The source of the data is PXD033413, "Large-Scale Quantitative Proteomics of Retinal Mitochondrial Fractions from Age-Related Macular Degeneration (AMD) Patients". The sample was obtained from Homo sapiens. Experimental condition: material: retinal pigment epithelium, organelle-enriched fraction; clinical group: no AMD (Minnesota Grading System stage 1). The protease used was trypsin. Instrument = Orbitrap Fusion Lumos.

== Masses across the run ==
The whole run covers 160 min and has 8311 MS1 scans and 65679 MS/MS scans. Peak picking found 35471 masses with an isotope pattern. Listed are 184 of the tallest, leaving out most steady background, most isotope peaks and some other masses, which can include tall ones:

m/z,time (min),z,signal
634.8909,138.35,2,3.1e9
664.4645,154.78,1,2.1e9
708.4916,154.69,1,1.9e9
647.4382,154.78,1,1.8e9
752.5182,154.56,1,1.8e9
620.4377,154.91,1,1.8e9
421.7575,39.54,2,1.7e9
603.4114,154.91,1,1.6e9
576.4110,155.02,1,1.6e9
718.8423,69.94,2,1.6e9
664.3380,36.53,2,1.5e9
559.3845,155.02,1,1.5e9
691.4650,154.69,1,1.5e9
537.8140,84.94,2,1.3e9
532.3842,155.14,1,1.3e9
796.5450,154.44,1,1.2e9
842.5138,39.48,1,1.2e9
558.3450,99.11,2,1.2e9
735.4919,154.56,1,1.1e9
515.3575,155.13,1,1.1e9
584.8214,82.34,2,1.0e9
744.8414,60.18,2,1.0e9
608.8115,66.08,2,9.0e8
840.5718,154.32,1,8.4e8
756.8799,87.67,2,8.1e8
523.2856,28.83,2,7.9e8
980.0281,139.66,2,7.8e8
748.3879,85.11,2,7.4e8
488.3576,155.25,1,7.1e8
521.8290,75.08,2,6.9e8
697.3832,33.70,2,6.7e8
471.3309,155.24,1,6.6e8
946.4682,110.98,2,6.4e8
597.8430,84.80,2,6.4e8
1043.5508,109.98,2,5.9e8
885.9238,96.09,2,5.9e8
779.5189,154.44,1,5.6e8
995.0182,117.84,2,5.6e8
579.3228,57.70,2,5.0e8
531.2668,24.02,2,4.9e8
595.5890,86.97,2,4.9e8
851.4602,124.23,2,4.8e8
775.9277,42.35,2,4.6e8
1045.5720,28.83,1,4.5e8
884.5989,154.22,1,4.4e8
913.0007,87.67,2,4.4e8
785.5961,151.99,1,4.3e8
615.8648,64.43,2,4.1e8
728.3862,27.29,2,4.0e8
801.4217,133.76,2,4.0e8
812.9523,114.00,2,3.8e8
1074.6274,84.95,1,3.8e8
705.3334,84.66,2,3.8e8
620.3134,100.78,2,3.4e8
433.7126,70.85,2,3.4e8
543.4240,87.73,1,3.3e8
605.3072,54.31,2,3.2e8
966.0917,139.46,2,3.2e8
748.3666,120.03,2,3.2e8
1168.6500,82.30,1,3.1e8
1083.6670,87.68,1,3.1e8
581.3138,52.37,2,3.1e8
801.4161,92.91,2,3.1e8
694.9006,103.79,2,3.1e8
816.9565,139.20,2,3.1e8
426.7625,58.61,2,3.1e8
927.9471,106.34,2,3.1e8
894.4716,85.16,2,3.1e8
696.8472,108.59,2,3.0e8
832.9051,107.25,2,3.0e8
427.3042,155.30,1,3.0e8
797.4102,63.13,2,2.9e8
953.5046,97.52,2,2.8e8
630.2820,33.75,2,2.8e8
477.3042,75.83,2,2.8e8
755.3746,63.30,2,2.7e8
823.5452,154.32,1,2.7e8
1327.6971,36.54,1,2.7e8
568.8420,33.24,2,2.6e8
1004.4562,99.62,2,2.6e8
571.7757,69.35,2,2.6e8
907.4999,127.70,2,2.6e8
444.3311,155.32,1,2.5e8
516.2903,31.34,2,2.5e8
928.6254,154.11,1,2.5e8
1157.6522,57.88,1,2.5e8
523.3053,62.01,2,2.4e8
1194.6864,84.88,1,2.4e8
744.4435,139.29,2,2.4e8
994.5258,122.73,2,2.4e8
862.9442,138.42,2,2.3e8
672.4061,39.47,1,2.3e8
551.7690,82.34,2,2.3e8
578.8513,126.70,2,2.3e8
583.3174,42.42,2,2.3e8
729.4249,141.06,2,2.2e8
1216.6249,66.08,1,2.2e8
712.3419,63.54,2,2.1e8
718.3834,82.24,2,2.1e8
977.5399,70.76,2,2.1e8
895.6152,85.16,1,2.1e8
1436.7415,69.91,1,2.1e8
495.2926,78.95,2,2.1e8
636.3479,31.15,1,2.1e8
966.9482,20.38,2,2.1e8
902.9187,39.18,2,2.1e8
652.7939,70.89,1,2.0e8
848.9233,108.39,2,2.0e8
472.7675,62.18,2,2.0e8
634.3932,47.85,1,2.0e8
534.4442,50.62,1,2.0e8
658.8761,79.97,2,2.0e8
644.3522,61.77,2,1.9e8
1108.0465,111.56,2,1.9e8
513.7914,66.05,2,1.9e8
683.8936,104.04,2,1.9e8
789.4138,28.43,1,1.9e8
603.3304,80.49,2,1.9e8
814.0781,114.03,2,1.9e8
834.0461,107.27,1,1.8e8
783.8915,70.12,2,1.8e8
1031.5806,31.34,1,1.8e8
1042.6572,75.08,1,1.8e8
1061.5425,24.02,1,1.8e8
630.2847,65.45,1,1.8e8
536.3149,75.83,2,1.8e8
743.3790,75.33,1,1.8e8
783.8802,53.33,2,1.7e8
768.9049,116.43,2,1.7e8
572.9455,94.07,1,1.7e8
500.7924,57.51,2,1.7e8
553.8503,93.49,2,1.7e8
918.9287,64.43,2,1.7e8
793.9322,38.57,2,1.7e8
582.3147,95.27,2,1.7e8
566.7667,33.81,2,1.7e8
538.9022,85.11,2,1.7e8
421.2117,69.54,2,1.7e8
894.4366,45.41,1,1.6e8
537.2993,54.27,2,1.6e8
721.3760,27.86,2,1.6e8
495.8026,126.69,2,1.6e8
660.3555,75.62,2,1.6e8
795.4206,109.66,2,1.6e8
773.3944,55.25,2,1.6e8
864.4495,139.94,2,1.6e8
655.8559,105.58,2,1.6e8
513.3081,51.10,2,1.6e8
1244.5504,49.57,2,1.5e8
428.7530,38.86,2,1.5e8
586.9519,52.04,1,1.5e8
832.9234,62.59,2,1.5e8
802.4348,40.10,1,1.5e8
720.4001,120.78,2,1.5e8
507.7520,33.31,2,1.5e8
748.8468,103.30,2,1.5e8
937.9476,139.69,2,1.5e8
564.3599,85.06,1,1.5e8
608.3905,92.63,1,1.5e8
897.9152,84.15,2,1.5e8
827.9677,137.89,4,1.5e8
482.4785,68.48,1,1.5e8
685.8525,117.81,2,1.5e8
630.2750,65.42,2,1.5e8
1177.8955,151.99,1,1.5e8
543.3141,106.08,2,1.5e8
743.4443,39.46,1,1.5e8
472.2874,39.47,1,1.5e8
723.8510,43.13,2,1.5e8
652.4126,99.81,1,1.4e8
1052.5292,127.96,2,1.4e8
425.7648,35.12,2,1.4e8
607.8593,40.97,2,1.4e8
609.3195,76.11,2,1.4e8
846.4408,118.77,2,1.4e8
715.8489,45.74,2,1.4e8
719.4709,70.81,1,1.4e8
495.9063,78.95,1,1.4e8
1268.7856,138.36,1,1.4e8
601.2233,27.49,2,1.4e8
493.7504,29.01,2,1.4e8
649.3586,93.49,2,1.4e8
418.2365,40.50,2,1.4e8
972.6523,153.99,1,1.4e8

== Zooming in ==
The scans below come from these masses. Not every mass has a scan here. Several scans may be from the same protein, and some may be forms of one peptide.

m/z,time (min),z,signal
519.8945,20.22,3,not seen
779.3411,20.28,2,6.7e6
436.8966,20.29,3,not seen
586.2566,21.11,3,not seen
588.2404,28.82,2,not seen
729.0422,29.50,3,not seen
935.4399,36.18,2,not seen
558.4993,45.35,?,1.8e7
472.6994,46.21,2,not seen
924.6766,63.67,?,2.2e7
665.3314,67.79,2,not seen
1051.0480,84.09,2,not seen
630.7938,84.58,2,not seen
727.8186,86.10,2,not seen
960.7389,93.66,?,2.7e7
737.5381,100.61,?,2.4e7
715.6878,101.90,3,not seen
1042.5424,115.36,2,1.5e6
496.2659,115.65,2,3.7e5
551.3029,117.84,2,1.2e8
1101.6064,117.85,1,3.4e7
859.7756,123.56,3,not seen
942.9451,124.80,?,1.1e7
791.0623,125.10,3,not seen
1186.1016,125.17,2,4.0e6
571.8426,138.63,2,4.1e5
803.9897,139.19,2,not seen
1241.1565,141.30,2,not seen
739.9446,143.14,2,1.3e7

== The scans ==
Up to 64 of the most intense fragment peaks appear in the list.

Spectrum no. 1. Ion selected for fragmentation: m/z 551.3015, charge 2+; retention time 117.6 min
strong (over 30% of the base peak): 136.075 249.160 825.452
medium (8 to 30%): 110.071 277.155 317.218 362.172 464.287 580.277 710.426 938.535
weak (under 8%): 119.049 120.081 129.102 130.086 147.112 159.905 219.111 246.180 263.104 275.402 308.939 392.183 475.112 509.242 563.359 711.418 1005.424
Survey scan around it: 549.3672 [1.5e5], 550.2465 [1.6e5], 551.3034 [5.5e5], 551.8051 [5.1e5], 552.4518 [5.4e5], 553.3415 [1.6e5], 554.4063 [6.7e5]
Fragment assignments: 120.08 is imm F; 129.10 is y1-H2O; 130.09 is y1-NH3; 136.08 is imm Y; 147.11 is y1; 219.11 is int FA; 246.18 is y2; 249.16 is a2; 263.10 is int DF; 277.16 is b2; 317.22 is y3; 362.17 is int DFV; 392.18 is b3; 464.29 is y4; 509.24 is int DFVF; 563.36 is y5; 710.43 is y6; 825.45 is y7; 938.54 is y8
Peptide call: YLDFVFAVK (confident, 99%)
Protein: Lysosome-associated membrane glycoprotein 2 (LAMP2, P13473)

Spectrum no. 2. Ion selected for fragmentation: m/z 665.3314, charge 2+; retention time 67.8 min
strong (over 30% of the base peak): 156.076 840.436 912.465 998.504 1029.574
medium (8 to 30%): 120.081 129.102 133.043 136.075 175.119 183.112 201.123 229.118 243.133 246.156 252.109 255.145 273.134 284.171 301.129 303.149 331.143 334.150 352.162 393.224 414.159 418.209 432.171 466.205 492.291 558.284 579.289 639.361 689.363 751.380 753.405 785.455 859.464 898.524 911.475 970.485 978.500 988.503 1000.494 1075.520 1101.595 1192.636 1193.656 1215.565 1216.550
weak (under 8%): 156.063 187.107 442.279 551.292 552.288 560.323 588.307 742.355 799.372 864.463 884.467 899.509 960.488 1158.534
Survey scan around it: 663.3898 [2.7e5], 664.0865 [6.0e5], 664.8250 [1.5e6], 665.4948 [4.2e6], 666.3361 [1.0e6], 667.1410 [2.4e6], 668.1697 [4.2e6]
Fragment assignments: 136.08 is imm Y; 156.08 is y1; 187.11 is a2; 255.15 is y2; 334.15 is b3-H2O; 352.16 is b3; 418.21 is y3; 466.21 is b4; 551.29 is a5; 558.28 is y9^2+; 579.29 is b5; 588.31 is y5; 742.36 is b6; 751.38 is y6; 799.37 is b7; 864.46 is y7; 884.47 is a8; 912.47 is b8; 978.50 is y8; 1075.52 is b9
Peptide call: DVHNIYGLYVH (confident, 99%)
Protein: Neutral alpha-glucosidase AB (GANAB, Q14697)

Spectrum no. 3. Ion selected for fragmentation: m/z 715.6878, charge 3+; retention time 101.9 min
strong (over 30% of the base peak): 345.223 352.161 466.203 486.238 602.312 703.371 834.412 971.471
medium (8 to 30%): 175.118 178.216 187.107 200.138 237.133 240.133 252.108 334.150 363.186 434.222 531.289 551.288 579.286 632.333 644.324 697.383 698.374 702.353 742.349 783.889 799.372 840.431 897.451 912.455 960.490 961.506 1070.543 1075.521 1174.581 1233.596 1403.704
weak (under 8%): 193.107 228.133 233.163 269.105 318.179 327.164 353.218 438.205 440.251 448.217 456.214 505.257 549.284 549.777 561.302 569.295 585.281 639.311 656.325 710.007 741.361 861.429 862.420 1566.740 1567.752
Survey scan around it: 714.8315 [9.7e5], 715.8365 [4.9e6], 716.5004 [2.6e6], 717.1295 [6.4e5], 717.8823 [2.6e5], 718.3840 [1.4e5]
Compared with scan 2, this peptide measures about 815.39 Da heavier. Shared peaks include that scan's b3, b4, b5, b6, b7, b8 and b9. Shifted by that mass: scan 2's y1 to 971.47 (y9 here), y2 to 1070.54 (y10 here), y3 to 1233.60 (y11 here), y5 to 1403.70 (y13 here).
Fragment assignments: 175.12 is y1; 187.11 is a2; 200.14 is int NI-CO; 228.13 is int NI; 237.13 is int VH; 252.11 is int HN; 269.11 is int HM; 334.15 is b3-H2O; 345.22 is y3; 352.16 is b3; 438.21 is a4; 448.22 is b8-NH3^2+; 466.20 is b4; 486.24 is y9^2+; 531.29 is y5; 551.29 is a5; 579.29 is b5; 632.33 is y6; 644.32 is y17^3+; 656.33 is b11^2+; 702.35 is y13^2+; 703.37 is y7; 710.01 is parent-NH3^3+; 742.35 is b6; 783.89 is y14^2+; 799.37 is b7; 834.41 is y8; 840.43 is y15^2+; 897.45 is y16^2+; 912.46 is b8; 971.47 is y9; 1070.54 is y10; 1075.52 is b9; 1174.58 is b10; 1233.60 is y11; 1403.70 is y13
Peptide call: DVHNIYGLYVHMATADGLR (confident, 99%)
Protein: Neutral alpha-glucosidase AB (GANAB, Q14697)

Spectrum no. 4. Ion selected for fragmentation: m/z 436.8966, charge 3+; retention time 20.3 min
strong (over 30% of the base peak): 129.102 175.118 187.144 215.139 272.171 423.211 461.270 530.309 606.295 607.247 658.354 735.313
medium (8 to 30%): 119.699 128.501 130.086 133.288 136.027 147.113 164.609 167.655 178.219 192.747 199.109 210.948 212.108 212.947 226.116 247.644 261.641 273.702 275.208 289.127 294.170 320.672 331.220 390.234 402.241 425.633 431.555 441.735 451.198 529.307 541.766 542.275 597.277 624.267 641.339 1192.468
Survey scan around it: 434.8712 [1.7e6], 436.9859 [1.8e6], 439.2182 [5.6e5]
Fragment assignments: 175.12 is y1; 212.11 is b3^2+; 261.64 is b4^2+; 294.17 is b2; 402.24 is y3; 423.21 is b3; 530.31 is y4; 641.34 is y5-NH3; 658.35 is y5
Peptide call: RHEVEQQNIR (confident, 99%)
Protein: Serine/threonine-protein kinase TAO3 (TAOK3, Q9H2K8)

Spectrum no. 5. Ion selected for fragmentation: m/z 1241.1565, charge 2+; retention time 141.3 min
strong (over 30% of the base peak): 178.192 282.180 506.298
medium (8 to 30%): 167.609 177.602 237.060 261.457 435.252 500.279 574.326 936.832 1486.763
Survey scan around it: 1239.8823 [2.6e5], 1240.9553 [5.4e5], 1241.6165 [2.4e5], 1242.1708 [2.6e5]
Fragment assignments: 282.18 is int IPA; 435.25 is b4; 506.30 is b5; 574.33 is y5; 1486.76 is y14
Peptide call: (-17.03)-QLIPALVNYSQGGEVQQVSQAIR (possible, 60%)
Protein: Vacuolar protein sorting-associated protein 18 homolog (VPS18, Q9P253), if the peptide is right

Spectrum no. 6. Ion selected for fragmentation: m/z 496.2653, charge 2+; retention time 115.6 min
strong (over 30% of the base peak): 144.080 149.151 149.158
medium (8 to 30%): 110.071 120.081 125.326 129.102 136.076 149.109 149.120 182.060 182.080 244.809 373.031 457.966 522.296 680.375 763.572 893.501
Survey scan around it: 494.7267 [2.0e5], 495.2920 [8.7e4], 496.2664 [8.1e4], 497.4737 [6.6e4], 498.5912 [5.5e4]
Fragment assignments: none made
Peptide call: not identified

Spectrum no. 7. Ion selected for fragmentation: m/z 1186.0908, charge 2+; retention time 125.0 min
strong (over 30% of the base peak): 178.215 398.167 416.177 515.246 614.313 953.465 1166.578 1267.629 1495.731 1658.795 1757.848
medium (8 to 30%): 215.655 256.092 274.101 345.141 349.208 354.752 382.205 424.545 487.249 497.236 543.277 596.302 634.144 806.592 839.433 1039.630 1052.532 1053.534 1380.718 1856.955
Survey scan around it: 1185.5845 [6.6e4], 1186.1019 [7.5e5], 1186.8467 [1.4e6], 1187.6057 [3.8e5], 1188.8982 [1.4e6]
Fragment assignments: 256.09 is b3-H2O; 274.10 is b3; 345.14 is b4; 349.21 is y3; 398.17 is b5-H2O; 416.18 is b5; 487.25 is a6; 497.24 is b6-H2O; 515.25 is b6; 596.30 is b7-H2O; 614.31 is b7; 839.43 is y7; 953.47 is y8; 1052.53 is y9; 1053.53 is y9 13C; 1166.58 is y10; 1267.63 is y11; 1380.72 is y12; 1495.73 is y13; 1658.80 is y14; 1757.85 is y15; 1856.96 is y16
Peptide call: DSAAAVVVYDITNVNSFQQTTK (confident, 99%)
Protein: a variant or close relative of Ras-related protein Rab-6A (RAB6A, P20340)

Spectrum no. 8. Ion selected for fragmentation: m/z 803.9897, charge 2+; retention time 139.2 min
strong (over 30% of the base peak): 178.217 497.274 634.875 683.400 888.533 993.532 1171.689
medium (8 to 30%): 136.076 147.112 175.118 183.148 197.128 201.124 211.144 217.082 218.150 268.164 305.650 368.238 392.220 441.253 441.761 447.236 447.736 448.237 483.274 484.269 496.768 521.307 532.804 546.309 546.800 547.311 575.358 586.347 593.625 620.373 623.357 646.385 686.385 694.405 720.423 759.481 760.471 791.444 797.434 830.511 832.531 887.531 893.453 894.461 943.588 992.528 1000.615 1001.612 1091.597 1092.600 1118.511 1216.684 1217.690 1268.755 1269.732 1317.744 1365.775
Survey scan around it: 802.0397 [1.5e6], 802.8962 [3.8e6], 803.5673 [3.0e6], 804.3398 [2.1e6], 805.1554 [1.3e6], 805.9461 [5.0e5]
Fragment assignments: 147.11 is y1; 201.12 is y2-NH3; 218.15 is y2; 575.36 is y5; 586.35 is y11^2+; 623.36 is int PPMAII; 634.88 is y12^2+; 646.39 is y6; 683.40 is y13^2+; 759.48 is y7; 830.51 is b8-H2O; 943.59 is y9; 1171.69 is y11; 1268.76 is y12; 1365.78 is y13
Peptide call: KIPPPMAIIAPLFAK (confident, 98%)
Protein: Visual pigment-like receptor peropsin (RRH, O14718)
Likely also present: VPFIHVGNQVVSELGPIVQFVK, charge 3, m/z 802.79; its peaks: 197.13 is b2; 521.31 is y4; 620.37 is y5; 887.53 is y8; 992.53 is b9; 1000.62 is y9; 1091.60 is b10; 1216.68 is y11

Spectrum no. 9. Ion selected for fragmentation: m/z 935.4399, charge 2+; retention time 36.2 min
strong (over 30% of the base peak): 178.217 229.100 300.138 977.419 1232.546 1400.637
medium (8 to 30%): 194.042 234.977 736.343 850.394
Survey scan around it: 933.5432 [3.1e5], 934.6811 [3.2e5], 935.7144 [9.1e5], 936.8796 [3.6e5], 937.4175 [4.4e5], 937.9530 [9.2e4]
Fragment assignments: 229.10 is int PM; 300.14 is int PMA; 736.34 is y16^2+; 850.39 is y18^2+; 977.42 is y10; 1232.55 is y13; 1400.64 is y15
Peptide call: AVPMAPAPASPGSSNDSSAR (probable, 90%)
Protein: Microtubule-associated protein 1S (MAP1S, Q66K74)

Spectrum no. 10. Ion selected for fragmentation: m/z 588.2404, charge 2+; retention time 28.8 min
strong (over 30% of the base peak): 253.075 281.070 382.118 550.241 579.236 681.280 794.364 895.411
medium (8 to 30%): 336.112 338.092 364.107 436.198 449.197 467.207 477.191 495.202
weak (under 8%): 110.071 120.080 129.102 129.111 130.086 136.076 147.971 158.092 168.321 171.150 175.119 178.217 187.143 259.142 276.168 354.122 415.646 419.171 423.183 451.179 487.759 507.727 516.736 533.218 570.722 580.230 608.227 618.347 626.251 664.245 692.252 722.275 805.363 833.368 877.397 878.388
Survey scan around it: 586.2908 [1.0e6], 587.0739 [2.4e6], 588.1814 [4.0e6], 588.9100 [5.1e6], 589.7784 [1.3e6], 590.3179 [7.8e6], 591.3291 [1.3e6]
Fragment assignments: 110.07 is imm H; 158.09 is y1-NH3; 175.12 is y1; 253.08 is a2; 259.14 is y2-NH3; 276.17 is y2; 281.07 is b2; 354.12 is a3; 364.11 is b3-H2O; 382.12 is b3; 419.17 is y3-NH3; 436.20 is y3; 467.21 is a4; 477.19 is b4-H2O; 495.20 is b4; 516.74 is y8^2+; 533.22 is y4-NH3; 550.24 is y4; 579.24 is parent-H2O^2+; 608.23 is b5-H2O; 681.28 is y5; 722.28 is b6-H2O; 794.36 is y6; 877.40 is y7-H2O; 878.39 is y7-NH3; 895.41 is y7
Peptide call: C(+39.99)HTIMNC(+57.02)TR (probable, 90%)
Protein: Succinate dehydrogenase [ubiquinone] iron-sulfur subunit, mitochondrial (SDHB, P21912)

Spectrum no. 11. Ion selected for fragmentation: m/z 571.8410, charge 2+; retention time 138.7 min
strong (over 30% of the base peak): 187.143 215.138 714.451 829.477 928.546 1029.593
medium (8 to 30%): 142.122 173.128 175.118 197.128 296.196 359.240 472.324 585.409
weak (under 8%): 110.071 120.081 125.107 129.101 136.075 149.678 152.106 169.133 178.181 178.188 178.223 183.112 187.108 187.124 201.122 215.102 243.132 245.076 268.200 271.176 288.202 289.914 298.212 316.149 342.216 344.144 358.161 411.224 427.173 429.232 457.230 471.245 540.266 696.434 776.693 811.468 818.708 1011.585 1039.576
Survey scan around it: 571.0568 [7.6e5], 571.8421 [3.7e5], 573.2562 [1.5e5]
Fragment assignments: 173.13 is int TV-CO; 175.12 is y1; 183.11 is int TV-H2O; 187.11 is int VD-CO; 187.14 is a2; 197.13 is b2-H2O; 201.12 is int TV; 215.10 is int VD; 215.14 is b2; 243.13 is int EL; 245.08 is int DE; 271.18 is y2-NH3; 288.20 is y2; 296.20 is b3-H2O; 298.21 is int LLA; 316.15 is int TVD; 342.22 is y3-NH3; 344.14 is int VDE; 358.16 is int DEL; 359.24 is y3; 411.22 is b4-H2O; 429.23 is b4; 457.23 is int VDEL; 471.25 is int DELL; 472.32 is y4; 540.27 is b5-H2O; 585.41 is y5; 696.43 is y6-H2O; 714.45 is y6; 811.47 is y7-H2O; 829.48 is y7; 928.55 is y8; 1011.59 is y9-H2O; 1029.59 is y9
Peptide call: LTVDELLAIR (confident, 99%)
Protein: Lysosome-associated membrane glycoprotein 2 (LAMP2, P13473)

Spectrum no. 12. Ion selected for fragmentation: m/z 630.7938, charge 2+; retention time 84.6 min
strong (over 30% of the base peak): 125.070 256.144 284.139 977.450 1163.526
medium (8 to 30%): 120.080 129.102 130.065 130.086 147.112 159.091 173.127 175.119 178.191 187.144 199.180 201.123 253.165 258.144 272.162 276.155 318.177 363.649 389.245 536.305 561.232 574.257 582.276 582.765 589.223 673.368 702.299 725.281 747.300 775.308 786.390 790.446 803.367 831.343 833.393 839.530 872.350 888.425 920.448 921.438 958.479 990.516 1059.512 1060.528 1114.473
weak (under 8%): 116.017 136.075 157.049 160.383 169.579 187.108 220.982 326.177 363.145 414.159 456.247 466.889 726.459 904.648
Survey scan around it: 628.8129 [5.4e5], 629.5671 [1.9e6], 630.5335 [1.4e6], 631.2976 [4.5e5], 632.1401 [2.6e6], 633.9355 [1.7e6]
Fragment assignments: 120.08 is imm F; 129.10 is y1-H2O; 130.09 is y1-NH3; 147.11 is y1; 159.09 is imm W; 256.14 is a2; 258.14 is y2-H2O; 276.16 is y2; 284.14 is b2; 363.15 is b6^2+; 389.25 is y3; 536.31 is y4; 582.28 is y9^2+; 673.37 is y5; 725.28 is b6; 833.39 is y6; 872.35 is b7; 977.45 is y8; 1114.47 is b9; 1163.53 is y9
Peptide call: PWGSC(+57.02)HFLEK (confident, 99%)
Protein: Signal peptide peptidase-like 2A (SPPL2A, Q8TCT8)

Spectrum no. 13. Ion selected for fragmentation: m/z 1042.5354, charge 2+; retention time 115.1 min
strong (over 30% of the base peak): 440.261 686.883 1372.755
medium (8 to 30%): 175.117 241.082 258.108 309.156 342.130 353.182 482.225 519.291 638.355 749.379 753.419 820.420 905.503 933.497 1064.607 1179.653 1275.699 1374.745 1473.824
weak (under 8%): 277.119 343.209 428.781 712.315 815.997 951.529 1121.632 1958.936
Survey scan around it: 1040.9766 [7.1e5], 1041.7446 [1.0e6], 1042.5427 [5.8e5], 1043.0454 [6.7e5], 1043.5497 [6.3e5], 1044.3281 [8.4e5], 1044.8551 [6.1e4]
Fragment assignments: 175.12 is y1; 258.11 is int QE; 309.16 is int PPGG; 343.21 is y3; 353.18 is b3; 440.26 is y4; 482.23 is b4; 519.29 is int PPGGPL; 638.36 is y13^2+; 686.88 is y14^2+; 712.32 is b6; 753.42 is y7; 1064.61 is y10; 1121.63 is y11; 1275.70 is y13; 1372.76 is y14
Peptide call: (-17.03)-QLQEETPPGGPLTEALPPAR (confident, 99%)
Protein: NADH dehydrogenase [ubiquinone] 1 beta subcomplex subunit 9 (NDUFB9, Q9Y6M9)

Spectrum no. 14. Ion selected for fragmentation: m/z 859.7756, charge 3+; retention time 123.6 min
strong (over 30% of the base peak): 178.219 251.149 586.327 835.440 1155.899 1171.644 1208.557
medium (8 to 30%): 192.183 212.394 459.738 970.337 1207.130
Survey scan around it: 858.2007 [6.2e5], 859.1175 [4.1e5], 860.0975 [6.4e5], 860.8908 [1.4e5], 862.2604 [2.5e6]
Fragment assignments: 251.15 is b2; 586.33 is y11^2+; 835.44 is b7; 1171.64 is y11
Peptide call: HLLLNEDPLNSC(+57.02)PPLMVVATTSR (possible, 60%)
Protein: Peroxisomal ATPase PEX6 (PEX6, Q13608), if the peptide is right

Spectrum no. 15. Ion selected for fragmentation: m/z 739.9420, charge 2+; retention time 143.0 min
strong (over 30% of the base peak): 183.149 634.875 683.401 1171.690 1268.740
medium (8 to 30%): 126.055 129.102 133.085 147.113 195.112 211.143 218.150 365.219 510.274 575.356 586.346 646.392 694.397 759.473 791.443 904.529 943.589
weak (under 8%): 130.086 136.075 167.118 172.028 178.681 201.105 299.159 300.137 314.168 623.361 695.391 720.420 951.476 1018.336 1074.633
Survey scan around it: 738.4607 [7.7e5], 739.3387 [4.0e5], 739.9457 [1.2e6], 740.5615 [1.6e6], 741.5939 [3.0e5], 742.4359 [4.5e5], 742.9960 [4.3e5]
Relative to scan 8, this peptide measures about 128.10 Da lighter. Recurring here: that scan's y6, y7, y9, y11, y11^2+, y12, y12^2+ and y13^2+.
Fragment assignments: 129.10 is y1-H2O; 130.09 is y1-NH3; 147.11 is y1; 167.12 is int PP-CO; 183.15 is a2; 195.11 is int PP; 211.14 is b2; 218.15 is y2; 300.14 is int PMA; 365.22 is y3; 510.27 is int PPMAI; 575.36 is y5; 586.35 is y11^2+; 623.36 is int PPMAII; 634.88 is y12^2+; 646.39 is y6; 683.40 is y13^2+; 759.47 is y7; 904.53 is b9; 943.59 is y9; 1074.63 is y10; 1171.69 is y11; 1268.74 is y12
Peptide call: IPPPMAIIAPLFAK (confident, 99%)
Protein: Visual pigment-like receptor peropsin (RRH, O14718)

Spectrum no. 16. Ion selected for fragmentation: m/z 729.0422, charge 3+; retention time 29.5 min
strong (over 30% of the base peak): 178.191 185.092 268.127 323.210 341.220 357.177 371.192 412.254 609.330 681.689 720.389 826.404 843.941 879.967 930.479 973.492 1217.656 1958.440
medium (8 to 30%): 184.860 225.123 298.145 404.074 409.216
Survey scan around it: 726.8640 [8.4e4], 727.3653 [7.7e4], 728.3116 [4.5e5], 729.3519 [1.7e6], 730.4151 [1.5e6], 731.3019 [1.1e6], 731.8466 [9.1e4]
Fragment assignments: 185.09 is int PS; 323.21 is y3-H2O; 341.22 is y3; 357.18 is int APST; 371.19 is y7^2+; 412.25 is y4; 609.33 is y12^2+; 681.69 is y21^3+; 843.94 is y17^2+; 973.49 is y20^2+; 1217.66 is y12
Peptide call: AAPSTAPAEATPPKPGEAEAPPK (probable, 90%)
Protein: BAG family molecular chaperone regulator 3 (BAG3, O95817)

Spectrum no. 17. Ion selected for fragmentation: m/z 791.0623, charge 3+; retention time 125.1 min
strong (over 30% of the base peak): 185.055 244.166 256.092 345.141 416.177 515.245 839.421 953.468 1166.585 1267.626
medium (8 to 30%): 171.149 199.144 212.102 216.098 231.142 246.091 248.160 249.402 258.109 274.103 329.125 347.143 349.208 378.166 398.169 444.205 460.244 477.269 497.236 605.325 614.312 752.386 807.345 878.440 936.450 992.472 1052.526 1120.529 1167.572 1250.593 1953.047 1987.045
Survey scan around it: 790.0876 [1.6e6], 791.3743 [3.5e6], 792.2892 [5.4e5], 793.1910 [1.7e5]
The same neutral mass as scan 7, at another charge and at about the same time. Recurring here: that scan's b6, b7, y3, y7, y8, y9, y10 and y11.
Fragment assignments: 171.15 is int VV-CO; 185.06 is b2-H2O; 199.14 is int VV; 216.10 is int TN; 248.16 is y2; 256.09 is b3-H2O; 274.10 is b3; 345.14 is b4; 349.21 is y3; 378.17 is int VYD; 398.17 is b5-H2O; 416.18 is b5; 460.24 is y4-NH3; 477.27 is y4; 497.24 is b6-H2O; 515.25 is b6; 605.33 is y5; 614.31 is b7; 752.39 is y6; 839.42 is y7; 936.45 is y8-NH3; 953.47 is y8; 1052.53 is y9; 1166.59 is y10; 1250.59 is y11-NH3; 1267.63 is y11
Peptide call: DSAAAVVVYDITNVNSFQQTTK (confident, 99%)
Protein: a variant or close relative of Ras-related protein Rab-6A (RAB6A, P20340)

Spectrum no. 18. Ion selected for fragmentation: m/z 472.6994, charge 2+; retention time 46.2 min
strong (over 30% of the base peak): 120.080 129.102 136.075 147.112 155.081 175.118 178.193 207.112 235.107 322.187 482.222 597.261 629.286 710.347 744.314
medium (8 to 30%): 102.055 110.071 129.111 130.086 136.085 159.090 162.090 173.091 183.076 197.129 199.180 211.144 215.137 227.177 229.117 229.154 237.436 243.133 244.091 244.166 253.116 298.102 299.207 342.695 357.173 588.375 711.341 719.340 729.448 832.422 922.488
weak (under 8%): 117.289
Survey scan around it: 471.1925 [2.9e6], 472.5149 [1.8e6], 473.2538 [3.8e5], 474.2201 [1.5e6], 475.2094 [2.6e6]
Fragment assignments: 102.06 is a1; 120.08 is imm F; 173.09 is a2; 175.12 is y1; 183.08 is b2-H2O; 298.10 is b3-H2O; 322.19 is y2; 482.22 is y3; 629.29 is y4; 744.31 is y5
Peptide call: EADFC(+57.02)FR (confident, 99%)
Protein: Vacuolar protein sorting-associated protein 18 homolog (VPS18, Q9P253)

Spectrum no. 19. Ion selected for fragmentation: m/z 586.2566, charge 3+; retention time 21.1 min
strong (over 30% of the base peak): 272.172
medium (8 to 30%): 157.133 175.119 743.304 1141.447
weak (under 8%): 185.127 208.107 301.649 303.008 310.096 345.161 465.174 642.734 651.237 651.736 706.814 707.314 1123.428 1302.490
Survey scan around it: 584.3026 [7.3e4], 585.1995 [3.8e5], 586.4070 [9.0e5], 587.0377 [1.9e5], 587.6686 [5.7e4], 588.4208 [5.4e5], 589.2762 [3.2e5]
Fragment assignments: 157.13 is a2; 175.12 is y1; 185.13 is b2; 272.17 is y2; 345.16 is b3; 465.17 is int PDHD; 706.81 is y13^2+; 707.31 is y13^2+ 13C; 743.30 is b14^2+
Peptide call: ALC(+57.02)PDHDSDSSGKDPR (probable, 90%)
Protein: Zinc transporter ZIP6 (SLC39A6, Q13433)

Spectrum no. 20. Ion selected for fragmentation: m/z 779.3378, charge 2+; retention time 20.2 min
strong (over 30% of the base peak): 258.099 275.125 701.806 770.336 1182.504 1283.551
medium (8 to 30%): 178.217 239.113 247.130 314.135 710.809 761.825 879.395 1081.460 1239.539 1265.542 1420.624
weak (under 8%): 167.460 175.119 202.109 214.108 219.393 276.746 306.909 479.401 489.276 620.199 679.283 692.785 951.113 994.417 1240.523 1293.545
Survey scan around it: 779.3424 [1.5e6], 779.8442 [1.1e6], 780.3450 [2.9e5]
Fragment assignments: 175.12 is y1; 239.11 is int HT; 247.13 is a2; 275.13 is b2; 489.28 is y4; 679.28 is b6; 701.81 is y12-H2O^2+; 710.81 is y12^2+; 770.34 is parent-H2O^2+; 879.40 is y7; 994.42 is y8; 1081.46 is y9; 1182.50 is y10; 1265.54 is y11-H2O; 1283.55 is y11; 1420.62 is y12
Peptide call: HHTTSDC(+57.02)TESLNR (confident, 99%)
Protein: Visual pigment-like receptor peropsin (RRH, O14718)

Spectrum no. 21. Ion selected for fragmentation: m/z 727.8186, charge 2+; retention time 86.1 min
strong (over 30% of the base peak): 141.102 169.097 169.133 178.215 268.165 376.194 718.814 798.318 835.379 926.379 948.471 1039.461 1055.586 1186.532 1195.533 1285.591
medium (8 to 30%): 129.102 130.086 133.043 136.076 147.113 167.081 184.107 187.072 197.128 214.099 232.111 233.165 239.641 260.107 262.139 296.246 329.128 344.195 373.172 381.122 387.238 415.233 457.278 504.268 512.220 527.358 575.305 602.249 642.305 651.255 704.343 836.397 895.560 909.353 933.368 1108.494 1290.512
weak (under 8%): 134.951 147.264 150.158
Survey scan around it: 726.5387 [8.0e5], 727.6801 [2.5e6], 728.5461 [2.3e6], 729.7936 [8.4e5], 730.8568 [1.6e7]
Fragment assignments: 129.10 is y1-H2O; 130.09 is y1-NH3; 133.04 is imm C(cam); 147.11 is y1; 232.11 is a2; 260.11 is b2; 262.14 is y2; 329.13 is b3-H2O; 373.17 is y3-H2O; 504.27 is y4; 575.31 is y5; 602.25 is b5-H2O; 704.34 is y6; 718.81 is parent-H2O^2+; 835.38 is y7; 933.37 is b8-H2O; 948.47 is y8; 1108.49 is y9; 1195.53 is y10; 1290.51 is b11-H2O
Peptide call: QMSC(+57.02)LMEALEDK (confident, 99%)
Protein: Golgi apparatus protein 1 (GLG1, Q92896)
Likely also present: APVFLQFC(+57.02)DSGGR, charge 2, m/z 727.35; its peaks: 169.10 is b2; 268.17 is b3; 376.19 is y4; 415.23 is b4; 651.26 is y6; 798.32 is y7; 926.38 is y8; 1039.46 is y9; 1186.53 is y10

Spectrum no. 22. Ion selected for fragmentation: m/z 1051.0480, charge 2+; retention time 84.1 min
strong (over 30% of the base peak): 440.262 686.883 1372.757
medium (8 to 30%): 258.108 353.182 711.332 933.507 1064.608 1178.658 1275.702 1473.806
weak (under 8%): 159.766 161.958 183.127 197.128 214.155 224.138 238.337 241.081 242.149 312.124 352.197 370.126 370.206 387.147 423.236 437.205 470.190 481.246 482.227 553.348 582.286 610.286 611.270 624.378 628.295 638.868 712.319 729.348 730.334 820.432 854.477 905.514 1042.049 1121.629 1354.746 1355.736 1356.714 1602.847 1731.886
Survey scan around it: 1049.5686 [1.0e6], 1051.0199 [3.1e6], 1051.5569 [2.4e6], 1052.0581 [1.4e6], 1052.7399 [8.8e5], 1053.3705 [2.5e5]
Relative to scan 13, the neutral mass is about 17.03 Da heavier. Shared peaks include scan 13's y4, y10, y11, y13, y14 and y14^2+. Shifted by that mass: that scan's b3 to 370.21, b6 to 729.35.
Fragment assignments: 214.16 is a2; 224.14 is b2-H2O; 242.15 is b2; 258.11 is int QE; 352.20 is b3-H2O; 353.18 is b3-NH3; 370.21 is b3; 423.24 is y4-NH3; 440.26 is y4; 481.25 is b4-H2O; 482.23 is b4-NH3; 553.35 is y5; 610.29 is b5-H2O; 611.27 is b5-NH3; 624.38 is y6; 628.30 is b5; 686.88 is y14^2+; 711.33 is b6-H2O; 712.32 is b6-NH3; 729.35 is b6; 854.48 is y8; 1042.05 is parent-H2O^2+; 1064.61 is y10; 1121.63 is y11; 1178.66 is y12; 1275.70 is y13; 1354.75 is y14-H2O; 1355.74 is y14-NH3; 1372.76 is y14; 1473.81 is y15; 1602.85 is y16; 1731.89 is y17
Peptide call: QLQEETPPGGPLTEALPPAR (confident, 99%)
Protein: NADH dehydrogenase [ubiquinone] 1 beta subcomplex subunit 9 (NDUFB9, Q9Y6M9)

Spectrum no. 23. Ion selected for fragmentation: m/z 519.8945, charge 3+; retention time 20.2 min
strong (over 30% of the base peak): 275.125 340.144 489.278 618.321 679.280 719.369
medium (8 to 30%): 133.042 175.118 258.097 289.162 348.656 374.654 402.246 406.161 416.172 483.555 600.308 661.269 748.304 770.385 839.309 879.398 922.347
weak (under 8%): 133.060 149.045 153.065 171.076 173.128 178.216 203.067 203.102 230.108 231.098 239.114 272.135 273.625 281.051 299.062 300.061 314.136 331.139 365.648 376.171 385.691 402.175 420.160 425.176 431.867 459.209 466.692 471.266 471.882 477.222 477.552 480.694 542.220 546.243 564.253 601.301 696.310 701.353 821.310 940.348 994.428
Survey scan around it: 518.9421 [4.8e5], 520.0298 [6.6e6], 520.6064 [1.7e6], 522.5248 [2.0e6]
The same neutral mass as scan 20, at another charge and at about the same time. The peaks in common include that scan's b2, b6, y1, y4, y7 and y8.
Fragment assignments: 133.04 is imm C(cam); 175.12 is y1; 203.07 is int SD; 203.10 is int TT; 230.11 is b4-H2O^2+; 231.10 is int TE; 239.11 is b4^2+; 272.14 is y2-NH3; 273.63 is b5-H2O^2+; 275.13 is b2; 289.16 is y2; 331.14 is b6-H2O^2+; 340.14 is b6^2+; 376.17 is b3; 402.25 is y3; 420.16 is b7^2+; 459.21 is b4-H2O; 471.27 is y4-H2O; 477.22 is b4; 489.28 is y4; 546.24 is b5-H2O; 564.25 is b5; 600.31 is y5-H2O; 618.32 is y5; 661.27 is b6-H2O; 679.28 is b6; 701.35 is y6-H2O; 719.37 is y6; 839.31 is b7; 879.40 is y7; 922.35 is b8-H2O; 994.43 is y8
Peptide call: HHTTSDC(+57.02)TESLNR (confident, 99%)
Protein: Visual pigment-like receptor peropsin (RRH, O14718)

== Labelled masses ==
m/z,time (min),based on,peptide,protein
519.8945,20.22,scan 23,HHTTSDC(+57.02)TESLNR,RRH
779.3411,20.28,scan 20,HHTTSDC(+57.02)TESLNR,RRH
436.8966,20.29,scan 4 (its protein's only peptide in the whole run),RHEVEQQNIR,TAOK3 (rests on one peptide)
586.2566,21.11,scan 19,ALC(+57.02)PDHDSDSSGKDPR,SLC39A6
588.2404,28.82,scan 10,C(+39.99)HTIMNC(+57.02)TR,SDHB
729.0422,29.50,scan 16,AAPSTAPAEATPPKPGEAEAPPK,BAG3
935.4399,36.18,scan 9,AVPMAPAPASPGSSNDSSAR,MAP1S
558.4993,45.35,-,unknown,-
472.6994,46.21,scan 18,EADFC(+57.02)FR,VPS18
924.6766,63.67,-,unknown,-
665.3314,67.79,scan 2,DVHNIYGLYVH,GANAB
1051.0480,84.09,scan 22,QLQEETPPGGPLTEALPPAR,NDUFB9
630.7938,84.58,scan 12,PWGSC(+57.02)HFLEK,SPPL2A
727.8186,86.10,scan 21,QMSC(+57.02)LMEALEDK,GLG1
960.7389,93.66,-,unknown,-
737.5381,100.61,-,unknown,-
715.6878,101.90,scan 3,DVHNIYGLYVHMATADGLR,GANAB
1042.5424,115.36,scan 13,(-17.03)-QLQEETPPGGPLTEALPPAR,NDUFB9
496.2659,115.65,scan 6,unknown,-
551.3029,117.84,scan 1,YLDFVFAVK,LAMP2
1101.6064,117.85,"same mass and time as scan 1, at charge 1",YLDFVFAVK,LAMP2
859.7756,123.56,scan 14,HLLLNEDPLNSC(+57.02)PPLMVVATTSR (uncertain),"PEX6, if the peptide is right"
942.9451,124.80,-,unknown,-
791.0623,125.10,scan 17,DSAAAVVVYDITNVNSFQQTTK,a variant or close relative of RAB6A
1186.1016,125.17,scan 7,DSAAAVVVYDITNVNSFQQTTK,a variant or close relative of RAB6A
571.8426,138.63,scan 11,LTVDELLAIR,LAMP2
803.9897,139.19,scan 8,KIPPPMAIIAPLFAK,RRH
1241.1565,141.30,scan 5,(-17.03)-QLIPALVNYSQGGEVQQVSQAIR (uncertain),"VPS18, if the peptide is right"
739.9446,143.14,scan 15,IPPPMAIIAPLFAK,RRH

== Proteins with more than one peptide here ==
- Scans 1 and 11: 2 peptides of Lysosome-associated membrane glycoprotein 2 (LAMP2, P13473). These scans cover residues 135-144 and 281-289 of its 410 residues.
- Scans 2 and 3: 2 peptides of Neutral alpha-glucosidase AB (GANAB, Q14697). These scans cover residues 570-588 of its 944 residues.
- Scans 8, 15, 20 and 23: 3 peptides of Visual pigment-like receptor peropsin (RRH, O14718). These scans cover residues 218-230 and 270-284 of its 337 residues.